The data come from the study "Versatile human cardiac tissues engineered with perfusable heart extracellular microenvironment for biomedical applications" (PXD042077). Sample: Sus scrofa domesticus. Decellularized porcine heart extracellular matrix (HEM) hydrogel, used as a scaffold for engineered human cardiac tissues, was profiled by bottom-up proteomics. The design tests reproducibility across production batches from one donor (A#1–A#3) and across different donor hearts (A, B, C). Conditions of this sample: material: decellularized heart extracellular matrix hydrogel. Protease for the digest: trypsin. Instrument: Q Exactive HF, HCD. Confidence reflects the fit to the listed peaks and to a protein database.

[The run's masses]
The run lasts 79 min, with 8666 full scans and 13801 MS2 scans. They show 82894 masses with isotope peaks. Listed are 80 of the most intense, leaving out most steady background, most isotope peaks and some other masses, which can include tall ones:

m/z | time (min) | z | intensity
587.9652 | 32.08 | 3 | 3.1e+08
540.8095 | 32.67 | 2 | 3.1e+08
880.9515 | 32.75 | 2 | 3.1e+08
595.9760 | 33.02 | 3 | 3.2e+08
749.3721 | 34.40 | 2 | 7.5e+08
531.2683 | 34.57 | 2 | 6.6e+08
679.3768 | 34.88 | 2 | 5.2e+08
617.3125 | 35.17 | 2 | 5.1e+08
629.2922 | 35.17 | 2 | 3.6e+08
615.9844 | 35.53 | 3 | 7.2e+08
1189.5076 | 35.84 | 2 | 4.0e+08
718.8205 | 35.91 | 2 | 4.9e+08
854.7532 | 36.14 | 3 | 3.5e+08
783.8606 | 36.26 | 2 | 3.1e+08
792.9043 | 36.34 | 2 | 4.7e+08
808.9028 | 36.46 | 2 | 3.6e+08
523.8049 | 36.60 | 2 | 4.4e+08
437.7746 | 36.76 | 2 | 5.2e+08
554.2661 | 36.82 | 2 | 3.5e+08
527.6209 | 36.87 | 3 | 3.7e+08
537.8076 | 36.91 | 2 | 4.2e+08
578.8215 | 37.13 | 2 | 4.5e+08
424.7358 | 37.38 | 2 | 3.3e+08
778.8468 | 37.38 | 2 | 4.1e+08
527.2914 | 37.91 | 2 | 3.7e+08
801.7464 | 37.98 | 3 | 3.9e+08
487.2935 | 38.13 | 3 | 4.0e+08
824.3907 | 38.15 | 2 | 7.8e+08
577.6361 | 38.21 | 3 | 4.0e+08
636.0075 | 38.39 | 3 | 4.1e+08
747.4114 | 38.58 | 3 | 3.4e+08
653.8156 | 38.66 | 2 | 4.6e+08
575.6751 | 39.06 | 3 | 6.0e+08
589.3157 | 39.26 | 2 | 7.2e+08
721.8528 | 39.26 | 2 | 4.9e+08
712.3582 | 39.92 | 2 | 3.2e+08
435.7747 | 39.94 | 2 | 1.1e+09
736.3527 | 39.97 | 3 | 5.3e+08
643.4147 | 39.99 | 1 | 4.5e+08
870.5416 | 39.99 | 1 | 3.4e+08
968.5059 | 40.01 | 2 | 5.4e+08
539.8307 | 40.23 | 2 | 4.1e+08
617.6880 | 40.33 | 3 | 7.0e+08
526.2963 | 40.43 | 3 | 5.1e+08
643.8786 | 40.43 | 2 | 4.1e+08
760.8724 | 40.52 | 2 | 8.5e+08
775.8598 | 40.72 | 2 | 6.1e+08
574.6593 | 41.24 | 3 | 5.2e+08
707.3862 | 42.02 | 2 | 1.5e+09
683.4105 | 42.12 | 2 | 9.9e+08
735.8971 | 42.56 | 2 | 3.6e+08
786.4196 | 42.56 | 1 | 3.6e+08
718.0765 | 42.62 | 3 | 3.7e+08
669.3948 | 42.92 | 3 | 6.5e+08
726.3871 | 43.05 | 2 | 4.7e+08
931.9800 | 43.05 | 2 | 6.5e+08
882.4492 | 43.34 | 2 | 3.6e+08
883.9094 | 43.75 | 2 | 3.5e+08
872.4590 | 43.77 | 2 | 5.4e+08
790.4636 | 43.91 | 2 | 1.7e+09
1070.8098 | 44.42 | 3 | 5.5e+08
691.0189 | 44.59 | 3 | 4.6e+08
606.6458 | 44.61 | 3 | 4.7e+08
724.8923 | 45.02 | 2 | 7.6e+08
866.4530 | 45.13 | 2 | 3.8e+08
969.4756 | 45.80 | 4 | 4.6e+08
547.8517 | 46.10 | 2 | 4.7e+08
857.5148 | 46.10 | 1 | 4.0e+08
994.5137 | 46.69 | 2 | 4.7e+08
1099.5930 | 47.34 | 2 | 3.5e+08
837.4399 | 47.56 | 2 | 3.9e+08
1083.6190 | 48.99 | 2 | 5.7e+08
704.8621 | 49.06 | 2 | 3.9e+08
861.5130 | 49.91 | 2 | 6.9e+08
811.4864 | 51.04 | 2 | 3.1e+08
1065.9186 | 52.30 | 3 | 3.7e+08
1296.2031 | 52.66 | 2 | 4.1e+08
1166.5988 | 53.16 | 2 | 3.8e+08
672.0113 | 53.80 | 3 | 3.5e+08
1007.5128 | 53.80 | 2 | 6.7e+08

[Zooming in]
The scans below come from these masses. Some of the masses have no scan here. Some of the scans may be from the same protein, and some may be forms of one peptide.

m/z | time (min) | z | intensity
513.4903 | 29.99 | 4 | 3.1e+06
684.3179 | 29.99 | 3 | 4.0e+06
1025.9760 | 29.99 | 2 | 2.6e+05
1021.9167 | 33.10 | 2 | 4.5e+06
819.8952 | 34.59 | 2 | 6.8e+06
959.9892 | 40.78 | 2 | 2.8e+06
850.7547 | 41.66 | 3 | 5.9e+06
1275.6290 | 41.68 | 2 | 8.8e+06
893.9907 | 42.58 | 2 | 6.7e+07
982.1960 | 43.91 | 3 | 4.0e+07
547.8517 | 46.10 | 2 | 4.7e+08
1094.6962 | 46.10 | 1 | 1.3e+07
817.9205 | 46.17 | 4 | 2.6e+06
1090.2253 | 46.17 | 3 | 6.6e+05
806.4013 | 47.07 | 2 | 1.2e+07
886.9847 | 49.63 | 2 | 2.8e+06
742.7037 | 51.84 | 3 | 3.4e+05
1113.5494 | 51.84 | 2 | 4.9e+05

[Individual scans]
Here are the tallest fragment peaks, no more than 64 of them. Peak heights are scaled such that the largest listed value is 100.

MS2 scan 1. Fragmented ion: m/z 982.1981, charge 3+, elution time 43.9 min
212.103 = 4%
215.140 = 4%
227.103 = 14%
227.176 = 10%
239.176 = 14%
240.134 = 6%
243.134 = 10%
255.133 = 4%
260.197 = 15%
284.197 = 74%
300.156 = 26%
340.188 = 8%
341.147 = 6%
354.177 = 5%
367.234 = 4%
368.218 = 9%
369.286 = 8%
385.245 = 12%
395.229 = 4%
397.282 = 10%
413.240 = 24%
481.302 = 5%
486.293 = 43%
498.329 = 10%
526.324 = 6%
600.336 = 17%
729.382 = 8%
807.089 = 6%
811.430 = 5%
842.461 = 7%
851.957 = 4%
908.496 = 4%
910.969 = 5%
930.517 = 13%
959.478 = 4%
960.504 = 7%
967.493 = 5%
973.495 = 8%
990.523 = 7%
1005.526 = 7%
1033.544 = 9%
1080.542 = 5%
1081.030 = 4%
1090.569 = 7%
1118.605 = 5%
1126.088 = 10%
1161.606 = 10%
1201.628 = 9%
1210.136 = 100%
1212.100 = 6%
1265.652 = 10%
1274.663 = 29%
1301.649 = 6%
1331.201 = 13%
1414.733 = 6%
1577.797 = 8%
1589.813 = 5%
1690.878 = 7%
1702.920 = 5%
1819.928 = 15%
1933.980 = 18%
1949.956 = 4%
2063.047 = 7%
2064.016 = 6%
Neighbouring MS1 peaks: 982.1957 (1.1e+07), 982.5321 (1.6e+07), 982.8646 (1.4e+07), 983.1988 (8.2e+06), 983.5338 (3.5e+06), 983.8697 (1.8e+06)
Peptide call: GLLIEPAANSYLLAERDIYLENPEIK (prob. 99%)
Protein: Protein-glutamine gamma-glutamyltransferase 2 (TGM2, A0A0B8RZZ6)
What each peak is: {"y21(2+)": 1210.136, "b3": 284.197, "y4": 486.293, "y22(2+)": 1274.663, "y5": 600.336, "y2": 260.197, "int. EP": 227.103, "y23(2+)": 1331.201, "int. LL": 227.176, "int. IE": 243.134, "y22-H2O(2+)": 1265.652, "b4": 397.282, "y20(2+)": 1161.606, "a5": 498.329, "y19(2+)": 1126.088, "y21-NH3(2+)": 1201.628, "y17(2+)": 1033.544, "y6": 729.382, "a4": 369.286, "int. IEP": 340.188, "y18(2+)": 1090.569, "y7": 842.461, "y8": 1005.526, "int. PAA": 240.134, "b5": 526.324, "int. ENP": 341.147, "y9": 1118.605, "y13": 1589.813, "int. PAAN": 354.177, "y14": 1702.920, "int. IE-CO": 215.140, "int. NP": 212.103, "y15(2+)": 908.496, "y14(2+)": 851.957}

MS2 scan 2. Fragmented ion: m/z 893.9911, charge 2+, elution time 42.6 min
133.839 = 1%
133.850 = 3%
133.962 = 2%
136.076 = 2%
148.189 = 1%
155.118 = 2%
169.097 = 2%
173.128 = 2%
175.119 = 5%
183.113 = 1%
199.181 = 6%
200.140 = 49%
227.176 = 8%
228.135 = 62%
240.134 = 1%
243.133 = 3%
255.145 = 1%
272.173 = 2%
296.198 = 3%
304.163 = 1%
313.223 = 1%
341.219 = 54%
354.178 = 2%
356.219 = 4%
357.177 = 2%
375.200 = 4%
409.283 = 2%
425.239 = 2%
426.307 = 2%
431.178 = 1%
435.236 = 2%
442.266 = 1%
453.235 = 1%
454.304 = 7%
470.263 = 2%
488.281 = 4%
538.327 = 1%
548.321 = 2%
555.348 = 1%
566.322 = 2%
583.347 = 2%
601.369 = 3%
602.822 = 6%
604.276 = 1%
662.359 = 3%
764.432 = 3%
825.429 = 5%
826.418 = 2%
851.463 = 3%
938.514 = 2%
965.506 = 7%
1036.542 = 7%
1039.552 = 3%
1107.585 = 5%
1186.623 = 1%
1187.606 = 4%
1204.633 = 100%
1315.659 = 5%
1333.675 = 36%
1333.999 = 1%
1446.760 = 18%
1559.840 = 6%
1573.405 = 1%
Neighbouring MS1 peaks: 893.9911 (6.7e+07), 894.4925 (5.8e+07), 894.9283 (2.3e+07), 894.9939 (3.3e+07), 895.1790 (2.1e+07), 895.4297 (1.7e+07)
Peptide call: [Carbamidomethyl]-GLLIEPAANSYLLAER (prob. 65%)
Protein: Protein-glutamine gamma-glutamyltransferase 2 (TGM2, A0A0B8RZZ6), if the peptide is right
What each peak is: {"y11": 1204.633, "b2": 228.135, "b3": 341.219, "a2": 200.140, "y12": 1333.675, "y13": 1446.760, "int. LL": 227.176, "y9": 1036.542, "y8": 965.506, "b4": 454.304, "int. LL-CO": 199.181, "y14": 1559.840, "y11(2+)": 602.822, "y1": 175.119, "y12-H2O": 1315.659, "y10": 1107.585, "y11-NH3": 1187.606, "y3": 375.200, "y4": 488.281, "int. LIE": 356.219, "y7": 851.463, "y5": 601.369, "y6": 764.432, "int. IE": 243.133, "int. PAAN": 354.178, "b5": 583.347, "a4": 426.307, "imm. Y": 136.076, "int. PA": 169.097, "y2": 304.163, "a5": 555.348, "a3": 313.223, "int. PAANSY": 604.276, "b11": 1186.623, "int. PAA": 240.134}

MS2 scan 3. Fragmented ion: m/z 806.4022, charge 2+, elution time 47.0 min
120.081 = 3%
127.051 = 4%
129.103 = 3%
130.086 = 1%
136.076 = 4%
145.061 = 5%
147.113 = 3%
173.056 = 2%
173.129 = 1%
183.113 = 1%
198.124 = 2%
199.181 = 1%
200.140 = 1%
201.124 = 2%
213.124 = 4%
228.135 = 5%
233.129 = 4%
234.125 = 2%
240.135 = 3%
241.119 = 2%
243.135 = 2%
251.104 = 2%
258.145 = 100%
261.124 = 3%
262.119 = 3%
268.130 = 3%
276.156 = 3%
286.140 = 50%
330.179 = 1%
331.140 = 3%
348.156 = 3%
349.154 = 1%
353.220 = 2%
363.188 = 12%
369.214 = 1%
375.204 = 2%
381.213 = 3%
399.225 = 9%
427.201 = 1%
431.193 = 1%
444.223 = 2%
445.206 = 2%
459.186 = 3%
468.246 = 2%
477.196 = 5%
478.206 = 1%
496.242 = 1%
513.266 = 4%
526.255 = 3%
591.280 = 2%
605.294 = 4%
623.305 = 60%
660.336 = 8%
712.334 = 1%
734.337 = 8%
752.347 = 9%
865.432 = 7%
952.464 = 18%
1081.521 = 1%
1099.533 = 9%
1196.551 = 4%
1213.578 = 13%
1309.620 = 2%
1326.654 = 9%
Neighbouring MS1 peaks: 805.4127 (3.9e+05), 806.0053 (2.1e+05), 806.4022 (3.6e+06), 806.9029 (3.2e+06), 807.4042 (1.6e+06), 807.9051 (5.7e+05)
Peptide call: [Carbamidomethyl]-DLLNFSLEPYSEK (prob. 85%)
Protein: Protein-glutamine gamma-glutamyltransferase 2 (TGM2, A0A0B8RZZ6)
What each peak is: {"a2": 258.145, "y5": 623.305, "b2": 286.140, "y8": 952.464, "y10": 1213.578, "y3": 363.188, "b3": 399.225, "y11": 1326.654, "y9": 1099.533, "y6": 752.347, "b5": 660.336, "y6-H2O": 734.337, "y7": 865.432, "a1": 145.061, "int. EPYS": 477.196, "int. LN": 228.135, "b4": 513.266, "y5-H2O": 605.294, "int. PY-CO": 233.129, "y10-NH3": 1196.551, "imm. Y": 136.076, "int. PY": 261.124, "int. NF": 262.119, "imm. F": 120.081, "int. PYS": 348.156, "b3-H2O": 381.213, "b2-H2O": 268.130, "y1": 147.113, "int. NFS-H2O": 331.140, "y2": 276.156, "y4": 526.255, "y1-H2O": 129.103, "int. YS": 251.104, "int. NF-CO": 234.125, "int. LNF": 375.204, "b1": 173.056, "int. LE": 243.135, "int. SL": 201.124, "int. SL-CO": 173.129, "int. SL-H2O": 183.113, "int. NFS": 349.154, "y9-H2O": 1081.521, "int. LN-CO": 200.140, "b4-NH3": 496.242, "y1-NH3": 130.086}

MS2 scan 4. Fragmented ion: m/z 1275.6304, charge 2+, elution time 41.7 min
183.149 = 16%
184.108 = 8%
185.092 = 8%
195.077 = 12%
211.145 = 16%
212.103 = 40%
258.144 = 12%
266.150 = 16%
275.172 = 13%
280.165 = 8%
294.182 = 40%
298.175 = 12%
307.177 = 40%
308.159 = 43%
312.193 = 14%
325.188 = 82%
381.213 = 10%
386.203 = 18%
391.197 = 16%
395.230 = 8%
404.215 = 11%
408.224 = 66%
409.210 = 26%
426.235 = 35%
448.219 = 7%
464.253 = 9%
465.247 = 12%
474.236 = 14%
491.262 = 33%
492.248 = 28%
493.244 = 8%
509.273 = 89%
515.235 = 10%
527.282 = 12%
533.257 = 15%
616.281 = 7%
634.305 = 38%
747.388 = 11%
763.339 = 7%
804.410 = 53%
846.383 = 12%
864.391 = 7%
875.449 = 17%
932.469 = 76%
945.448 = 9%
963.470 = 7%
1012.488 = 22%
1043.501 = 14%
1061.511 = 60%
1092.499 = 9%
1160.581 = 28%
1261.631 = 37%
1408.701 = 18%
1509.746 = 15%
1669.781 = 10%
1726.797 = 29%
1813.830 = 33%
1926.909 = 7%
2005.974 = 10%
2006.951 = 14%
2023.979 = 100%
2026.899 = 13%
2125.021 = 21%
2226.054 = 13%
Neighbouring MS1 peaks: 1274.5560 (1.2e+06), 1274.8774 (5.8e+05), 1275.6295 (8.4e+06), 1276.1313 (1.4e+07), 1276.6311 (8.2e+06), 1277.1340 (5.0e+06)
Peptide call: NPLTTPLSGC[Carbamidomethyl]TFTVEGAGLTEEQK (prob. 99%)
Protein: Protein-glutamine gamma-glutamyltransferase 2 (TGM2, A0A0B8RZZ6)
What each peak is: {"y19": 2023.979, "b5-H2O": 509.273, "b3": 325.188, "y9": 932.469, "b4-H2O": 408.224, "y10": 1061.511, "y7": 804.410, "b3-NH3": 308.159, "int. PLT-H2O": 294.182, "b2": 212.103, "b3-H2O": 307.177, "y5": 634.305, "y12": 1261.631, "b4": 426.235, "y17": 1813.830, "y16": 1726.797, "y11": 1160.581, "b4-NH3": 409.210, "y19(2+)": 1012.488, "y20": 2125.021, "y3-H2O": 386.203, "y13": 1408.701, "y8": 875.449, "int. PL": 211.145, "int. PL-CO": 183.149, "y4": 533.257, "y14": 1509.746, "y10-H2O": 1043.501, "y19-NH3": 2006.951, "int. PLT": 312.193, "y21": 2226.054, "y2": 275.172, "int. PLS": 298.175, "y2-NH3": 258.144, "b5": 527.282, "b2-NH3": 195.077, "y3": 404.215, "y6": 747.388, "y15": 1669.781, "a2": 184.108, "int. PLS-H2O": 280.165, "int. PLSGC[Carbamidomethyl]T": 616.281, "y18": 1926.909}

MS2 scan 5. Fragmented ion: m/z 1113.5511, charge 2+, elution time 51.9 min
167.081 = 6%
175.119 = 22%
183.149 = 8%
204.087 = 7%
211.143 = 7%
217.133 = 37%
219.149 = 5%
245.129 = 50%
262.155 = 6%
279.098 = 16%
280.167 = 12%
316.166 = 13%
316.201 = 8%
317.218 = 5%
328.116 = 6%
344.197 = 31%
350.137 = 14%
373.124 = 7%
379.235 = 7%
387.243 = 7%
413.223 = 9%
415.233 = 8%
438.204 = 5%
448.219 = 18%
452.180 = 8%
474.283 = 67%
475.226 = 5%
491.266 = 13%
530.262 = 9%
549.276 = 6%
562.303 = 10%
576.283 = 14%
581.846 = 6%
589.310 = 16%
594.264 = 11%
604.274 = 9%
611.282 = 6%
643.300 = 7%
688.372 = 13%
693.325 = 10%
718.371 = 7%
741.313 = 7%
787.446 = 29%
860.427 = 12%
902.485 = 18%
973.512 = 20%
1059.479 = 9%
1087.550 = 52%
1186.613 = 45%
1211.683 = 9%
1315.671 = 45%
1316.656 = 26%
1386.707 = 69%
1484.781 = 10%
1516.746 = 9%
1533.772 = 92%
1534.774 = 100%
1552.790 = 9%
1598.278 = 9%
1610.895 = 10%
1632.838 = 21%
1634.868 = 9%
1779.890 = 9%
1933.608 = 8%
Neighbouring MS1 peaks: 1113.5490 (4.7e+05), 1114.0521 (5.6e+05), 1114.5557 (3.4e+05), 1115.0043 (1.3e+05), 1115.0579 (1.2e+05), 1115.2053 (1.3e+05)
Peptide call: YDAPFVFAEVNADVVDWIR (prob. 99%)
Protein: Protein-glutamine gamma-glutamyltransferase 2 (TGM2, A0A0B8RZZ6)
What each peak is: {"y13 isotope": 1534.774, "y13": 1533.772, "y12": 1386.707, "y3": 474.283, "y9": 1087.550, "int. PF": 245.129, "y11": 1315.671, "y10": 1186.613, "int. PF-CO": 217.133, "int. PFV": 344.197, "y6": 787.446, "y1": 175.119, "y14": 1632.838, "y8": 973.512, "y7": 902.485, "y4": 589.310, "b2": 279.098, "b3": 350.137, "int. APF": 316.166, "y5": 688.372, "int. PFVF": 491.266, "b5": 594.264, "int. PFVFA": 562.303, "b6": 693.325, "y13-NH3": 1516.746, "y15": 1779.890, "int. APFV": 415.233}

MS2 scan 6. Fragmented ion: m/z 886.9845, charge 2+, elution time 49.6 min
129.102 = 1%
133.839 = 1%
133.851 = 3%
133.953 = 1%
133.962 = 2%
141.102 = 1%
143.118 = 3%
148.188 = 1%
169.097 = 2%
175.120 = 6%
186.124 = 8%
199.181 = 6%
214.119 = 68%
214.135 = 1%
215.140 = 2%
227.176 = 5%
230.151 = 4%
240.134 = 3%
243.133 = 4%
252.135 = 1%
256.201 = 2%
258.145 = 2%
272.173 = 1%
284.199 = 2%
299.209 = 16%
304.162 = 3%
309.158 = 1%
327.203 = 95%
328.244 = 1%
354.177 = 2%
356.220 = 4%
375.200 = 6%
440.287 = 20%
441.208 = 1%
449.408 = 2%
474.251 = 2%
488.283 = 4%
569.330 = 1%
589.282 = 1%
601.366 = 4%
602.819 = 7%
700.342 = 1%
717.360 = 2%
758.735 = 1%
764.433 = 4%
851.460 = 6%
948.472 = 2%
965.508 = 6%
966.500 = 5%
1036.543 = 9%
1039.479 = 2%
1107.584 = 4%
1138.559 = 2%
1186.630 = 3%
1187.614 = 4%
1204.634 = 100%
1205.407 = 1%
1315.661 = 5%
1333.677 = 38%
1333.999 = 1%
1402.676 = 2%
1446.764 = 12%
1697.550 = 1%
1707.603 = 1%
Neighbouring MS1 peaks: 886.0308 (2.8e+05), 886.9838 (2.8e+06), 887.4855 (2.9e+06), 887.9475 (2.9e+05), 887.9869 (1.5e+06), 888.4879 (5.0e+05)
Peptide call: [Carbamyl]-GLLIEPAANSYLLAER (prob. 90%)
Protein: Protein-glutamine gamma-glutamyltransferase 2 (TGM2, A0A0B8RZZ6)
What each peak is: {"y11": 1204.634, "b3": 327.203, "b2": 214.119, "y12": 1333.677, "b4": 440.287, "a3": 299.209, "y13": 1446.764, "y9": 1036.543, "a2": 186.124, "y11(2+)": 602.819, "y8": 965.508, "y1": 175.120, "int. LL-CO": 199.181, "y7": 851.460, "y3": 375.200, "y12-H2O": 1315.661, "int. LL": 227.176, "y11-NH3": 1187.614, "int. LIE": 356.220, "y5": 601.366, "y10": 1107.584, "y4": 488.283, "int. IE": 243.133, "y6": 764.433, "y2": 304.162, "y11-H2O": 1186.630, "int. PAA": 240.134, "int. PA": 169.097, "y8-H2O(2+)": 474.251, "y8-NH3": 948.472, "int. IE-CO": 215.140, "int. PAAN": 354.177, "int. PA-CO": 141.102, "int. PAANS": 441.208, "b5": 569.330}

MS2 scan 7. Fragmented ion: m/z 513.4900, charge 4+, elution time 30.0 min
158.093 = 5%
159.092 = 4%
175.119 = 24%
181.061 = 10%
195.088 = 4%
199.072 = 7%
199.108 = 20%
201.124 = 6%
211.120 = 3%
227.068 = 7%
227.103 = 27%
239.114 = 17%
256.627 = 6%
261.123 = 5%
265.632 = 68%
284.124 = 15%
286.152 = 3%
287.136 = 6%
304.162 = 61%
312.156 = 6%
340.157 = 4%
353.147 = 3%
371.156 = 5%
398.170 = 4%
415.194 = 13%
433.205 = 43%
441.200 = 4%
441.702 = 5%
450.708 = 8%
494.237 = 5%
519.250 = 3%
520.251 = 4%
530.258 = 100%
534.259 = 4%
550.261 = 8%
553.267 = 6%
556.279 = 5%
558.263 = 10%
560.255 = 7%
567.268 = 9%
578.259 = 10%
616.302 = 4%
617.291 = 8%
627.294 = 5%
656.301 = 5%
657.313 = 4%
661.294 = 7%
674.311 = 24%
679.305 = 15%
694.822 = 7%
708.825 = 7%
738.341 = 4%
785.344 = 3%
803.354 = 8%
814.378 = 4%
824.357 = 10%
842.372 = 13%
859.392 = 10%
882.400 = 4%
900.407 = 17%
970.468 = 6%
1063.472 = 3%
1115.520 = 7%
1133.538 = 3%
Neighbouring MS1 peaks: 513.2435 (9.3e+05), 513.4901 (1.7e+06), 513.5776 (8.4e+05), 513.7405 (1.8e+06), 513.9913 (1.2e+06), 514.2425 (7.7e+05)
Peptide call: EDITHTYKYPEGSPEER (prob. 99%)
Protein: Protein-glutamine gamma-glutamyltransferase 2 (TGM2, A0A0B8RZZ6)
What each peak is: {"y4": 530.258, "y4(2+)": 265.632, "y2": 304.162, "y3": 433.205, "int. PE": 227.103, "y1": 175.119, "y6": 674.311, "int. PE-CO": 199.108, "int. TH": 239.114, "y8": 900.407, "b6-H2O": 679.305, "int. PEG": 284.124, "y3-H2O": 415.194, "b7-H2O": 842.372, "b5-H2O": 578.259, "b9-H2O(2+)": 567.268, "y8(2+)": 450.708, "y7": 803.354, "y5": 617.291, "b2-H2O": 227.068, "b12-H2O(2+)": 708.825, "y2-NH3": 287.136, "b8-H2O": 970.468, "y4-H2O(2+)": 256.627, "int. TYKY": 556.279, "y1-NH3": 158.093, "y6-H2O": 656.301, "int. PEGS": 371.156, "int. YP": 261.123, "y8-H2O(2+)": 441.702, "y8-H2O": 882.400, "b4-H2O": 441.200, "y9": 1063.472, "int. TH-CO": 211.120, "y7-H2O": 785.344, "b9-H2O": 1133.538, "y2-H2O": 286.152}

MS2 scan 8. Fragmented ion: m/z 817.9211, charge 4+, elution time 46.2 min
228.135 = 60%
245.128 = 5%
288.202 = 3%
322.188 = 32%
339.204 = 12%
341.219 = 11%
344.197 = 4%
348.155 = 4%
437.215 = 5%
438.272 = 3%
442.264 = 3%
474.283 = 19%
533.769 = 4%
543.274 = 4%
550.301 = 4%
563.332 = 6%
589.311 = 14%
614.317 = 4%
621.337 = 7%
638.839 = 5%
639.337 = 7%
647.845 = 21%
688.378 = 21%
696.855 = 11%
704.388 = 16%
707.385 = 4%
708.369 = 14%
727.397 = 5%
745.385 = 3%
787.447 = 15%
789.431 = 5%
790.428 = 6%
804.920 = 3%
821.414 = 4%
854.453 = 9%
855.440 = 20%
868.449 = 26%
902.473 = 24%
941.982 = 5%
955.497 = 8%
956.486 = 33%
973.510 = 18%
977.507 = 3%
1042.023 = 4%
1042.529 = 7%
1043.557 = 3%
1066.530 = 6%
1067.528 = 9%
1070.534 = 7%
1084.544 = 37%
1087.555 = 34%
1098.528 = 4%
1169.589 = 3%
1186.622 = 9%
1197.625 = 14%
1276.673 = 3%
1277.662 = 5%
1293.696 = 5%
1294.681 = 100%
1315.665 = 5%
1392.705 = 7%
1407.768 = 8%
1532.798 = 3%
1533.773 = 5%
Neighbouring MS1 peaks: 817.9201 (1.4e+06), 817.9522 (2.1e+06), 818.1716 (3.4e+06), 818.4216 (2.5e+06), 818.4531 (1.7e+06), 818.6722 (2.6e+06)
Against scan 5, the neutral mass is about 1042.57 Da heavier. Shared peaks include that scan's y5, y6, y7, y8, y9, y10, y11 and y13. Shifted by that mass: that scan's b3 to 1392.705 (b13 here).
Peptide call: AIKEGDLSTKYDAPFVFAEVNADVVDWIR (prob. 98%)
Protein: Protein-glutamine gamma-glutamyltransferase 2 (TGM2, A0A0B8RZZ6)
What each peak is: {"y9": 1087.555, "y8-NH3": 956.486, "b16(2+)": 868.449, "y7": 902.473, "y5": 688.378, "y3": 474.283, "y8": 973.510, "y6": 787.447, "y4": 589.311, "b13(2+)": 696.855, "y10": 1186.622, "y8-H2O": 955.497, "b19(2+) isotope": 1042.529, "b13": 1392.705, "y9-NH3": 1070.534, "y11": 1315.665, "b7": 727.397, "b17(2+)": 941.982, "y13": 1533.773, "int. FAE": 348.155, "b19(2+)": 1042.023, "b6": 614.317, "int. PFV": 344.197, "b18(2+)": 977.507, "y10-NH3": 1169.589, "y2": 288.202, "b14(2+)": 745.385, "b4": 442.264}
Looks chimeric with: INLPIQTFSALNFR, charge 2, m/z 817.46; its peaks: b2 228.135, y2 322.188, b3 341.219, b4 438.272, y6 707.385, y7 854.453, y11 1293.696

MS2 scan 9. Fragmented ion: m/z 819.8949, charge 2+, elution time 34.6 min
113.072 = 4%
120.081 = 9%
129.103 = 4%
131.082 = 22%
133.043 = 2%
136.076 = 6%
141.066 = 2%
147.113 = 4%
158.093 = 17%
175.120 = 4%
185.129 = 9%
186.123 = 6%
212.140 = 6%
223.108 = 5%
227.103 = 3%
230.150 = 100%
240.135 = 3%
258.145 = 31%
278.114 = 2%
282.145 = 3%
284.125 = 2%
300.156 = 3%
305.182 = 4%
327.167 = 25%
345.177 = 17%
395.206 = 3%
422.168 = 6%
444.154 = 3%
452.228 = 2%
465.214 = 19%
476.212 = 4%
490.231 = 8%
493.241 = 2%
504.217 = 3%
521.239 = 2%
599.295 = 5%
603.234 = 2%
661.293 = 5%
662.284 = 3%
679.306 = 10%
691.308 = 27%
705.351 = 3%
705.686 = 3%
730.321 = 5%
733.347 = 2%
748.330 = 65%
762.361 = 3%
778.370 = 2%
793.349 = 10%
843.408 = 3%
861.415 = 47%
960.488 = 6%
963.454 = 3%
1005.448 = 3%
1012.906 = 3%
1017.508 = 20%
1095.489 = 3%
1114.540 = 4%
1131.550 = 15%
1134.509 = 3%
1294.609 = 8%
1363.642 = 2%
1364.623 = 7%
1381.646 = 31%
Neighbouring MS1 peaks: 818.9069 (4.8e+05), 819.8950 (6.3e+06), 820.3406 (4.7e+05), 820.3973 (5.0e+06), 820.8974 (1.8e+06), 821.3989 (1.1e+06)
Peptide call: [Carbamidomethyl]-TVSYNGVLGPEC[Carbamidomethyl]GTK (prob. 60%)
Protein: Protein-glutamine gamma-glutamyltransferase 2 (TGM2, A0A0B8RZZ6), if the peptide is right
What each peak is: {"a2": 230.150, "y7": 748.330, "y8": 861.415, "b2": 258.145, "y13": 1381.646, "y6": 691.308, "b3-H2O": 327.167, "a1": 131.082, "y10": 1017.508, "y4": 465.214, "b3": 345.177, "y11": 1131.550, "b6": 679.306, "y12": 1294.609, "b4-H2O": 490.231, "y13-NH3": 1364.623, "imm. Y": 136.076, "int. SYNG": 422.168, "y9": 960.488, "y7-H2O": 730.321, "b6-H2O": 661.293, "y1-H2O": 129.103, "y1": 147.113, "y3": 305.182, "int. GPEC[Carbamidomethyl]": 444.154, "y8-H2O": 843.408, "b6-NH3": 662.284, "b2-H2O": 240.135, "int. PE": 227.103, "y13-H2O": 1363.642, "imm. C(cam)": 133.043, "int. GPE": 284.125, "b7": 778.370, "int. YN": 278.114}

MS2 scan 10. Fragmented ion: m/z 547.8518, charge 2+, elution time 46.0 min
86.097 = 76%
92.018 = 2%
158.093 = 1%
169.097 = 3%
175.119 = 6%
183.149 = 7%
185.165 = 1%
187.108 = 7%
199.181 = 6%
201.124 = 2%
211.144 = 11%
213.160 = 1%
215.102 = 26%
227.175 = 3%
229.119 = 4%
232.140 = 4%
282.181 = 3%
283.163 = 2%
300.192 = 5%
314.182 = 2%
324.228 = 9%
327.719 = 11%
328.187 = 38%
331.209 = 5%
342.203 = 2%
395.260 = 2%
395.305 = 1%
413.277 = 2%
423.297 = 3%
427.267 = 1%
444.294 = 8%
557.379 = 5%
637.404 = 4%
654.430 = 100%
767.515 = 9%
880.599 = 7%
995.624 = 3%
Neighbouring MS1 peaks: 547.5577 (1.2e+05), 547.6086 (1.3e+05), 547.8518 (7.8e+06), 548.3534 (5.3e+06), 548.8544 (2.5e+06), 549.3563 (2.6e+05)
Peptide call: VDLLPLLVGR (prob. 99%)
Protein: Protein-glutamine gamma-glutamyltransferase 2 (TGM2, A0A0B8RZZ6)
What each peak is: {"y6": 654.430, "imm. L/I": 86.097, "b3": 328.187, "b2": 215.102, "y6(2+)": 327.719, "int. LP": 211.144, "y7": 767.515, "int. LLP": 324.228, "y4": 444.294, "int. LP-CO": 183.149, "a2": 187.108, "y8": 880.599, "y1": 175.119, "int. LL-CO": 199.181, "a3": 300.192, "y3": 331.209, "y5": 557.379, "y2": 232.140, "int. DL": 229.119, "y6-NH3": 637.404, "y9": 995.624, "int. LL": 227.175, "int. PLLV": 423.297, "int. DLL": 342.203, "int. DL-CO": 201.124, "y3-NH3": 314.182, "int. LV": 213.160, "y1-NH3": 158.093, "int. LV-CO": 185.165, "y4-NH3": 427.267}

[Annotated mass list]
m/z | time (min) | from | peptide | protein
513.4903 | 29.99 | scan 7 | EDITHTYKYPEGSPEER | TGM2
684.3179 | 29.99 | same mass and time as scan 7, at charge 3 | EDITHTYKYPEGSPEER | TGM2
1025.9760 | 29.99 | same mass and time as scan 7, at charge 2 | EDITHTYKYPEGSPEER | TGM2
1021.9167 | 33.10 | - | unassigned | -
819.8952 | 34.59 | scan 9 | [Carbamidomethyl]-TVSYNGVLGPEC[Carbamidomethyl]GTK (uncertain) | TGM2, if the peptide is right
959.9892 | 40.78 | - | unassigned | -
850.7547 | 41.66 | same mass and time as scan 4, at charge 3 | NPLTTPLSGC[Carbamidomethyl]TFTVEGAGLTEEQK | TGM2
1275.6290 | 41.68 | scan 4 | NPLTTPLSGC[Carbamidomethyl]TFTVEGAGLTEEQK | TGM2
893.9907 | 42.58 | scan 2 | [Carbamidomethyl]-GLLIEPAANSYLLAER (uncertain) | TGM2, if the peptide is right
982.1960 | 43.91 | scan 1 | GLLIEPAANSYLLAERDIYLENPEIK | TGM2
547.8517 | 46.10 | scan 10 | VDLLPLLVGR | TGM2
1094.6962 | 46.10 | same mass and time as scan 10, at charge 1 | VDLLPLLVGR | TGM2
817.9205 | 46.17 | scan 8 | AIKEGDLSTKYDAPFVFAEVNADVVDWIR | TGM2
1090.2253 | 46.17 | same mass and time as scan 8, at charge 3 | AIKEGDLSTKYDAPFVFAEVNADVVDWIR | TGM2
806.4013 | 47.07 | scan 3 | [Carbamidomethyl]-DLLNFSLEPYSEK | TGM2
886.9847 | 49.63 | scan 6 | [Carbamyl]-GLLIEPAANSYLLAER | TGM2
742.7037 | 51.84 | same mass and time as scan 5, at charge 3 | YDAPFVFAEVNADVVDWIR | TGM2
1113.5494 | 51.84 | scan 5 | YDAPFVFAEVNADVVDWIR | TGM2

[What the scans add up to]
- Scans 1, 3, 4, 5, 6, 7, 8 and 10: 8 peptides of Protein-glutamine gamma-glutamyltransferase 2 (TGM2, A0A0B8RZZ6). These scans cover residues 378-406, 437-453, 528-540, 565-590, 611-634 and 652-661 of its 687 residues. Scans 2 and 9 may belong here too.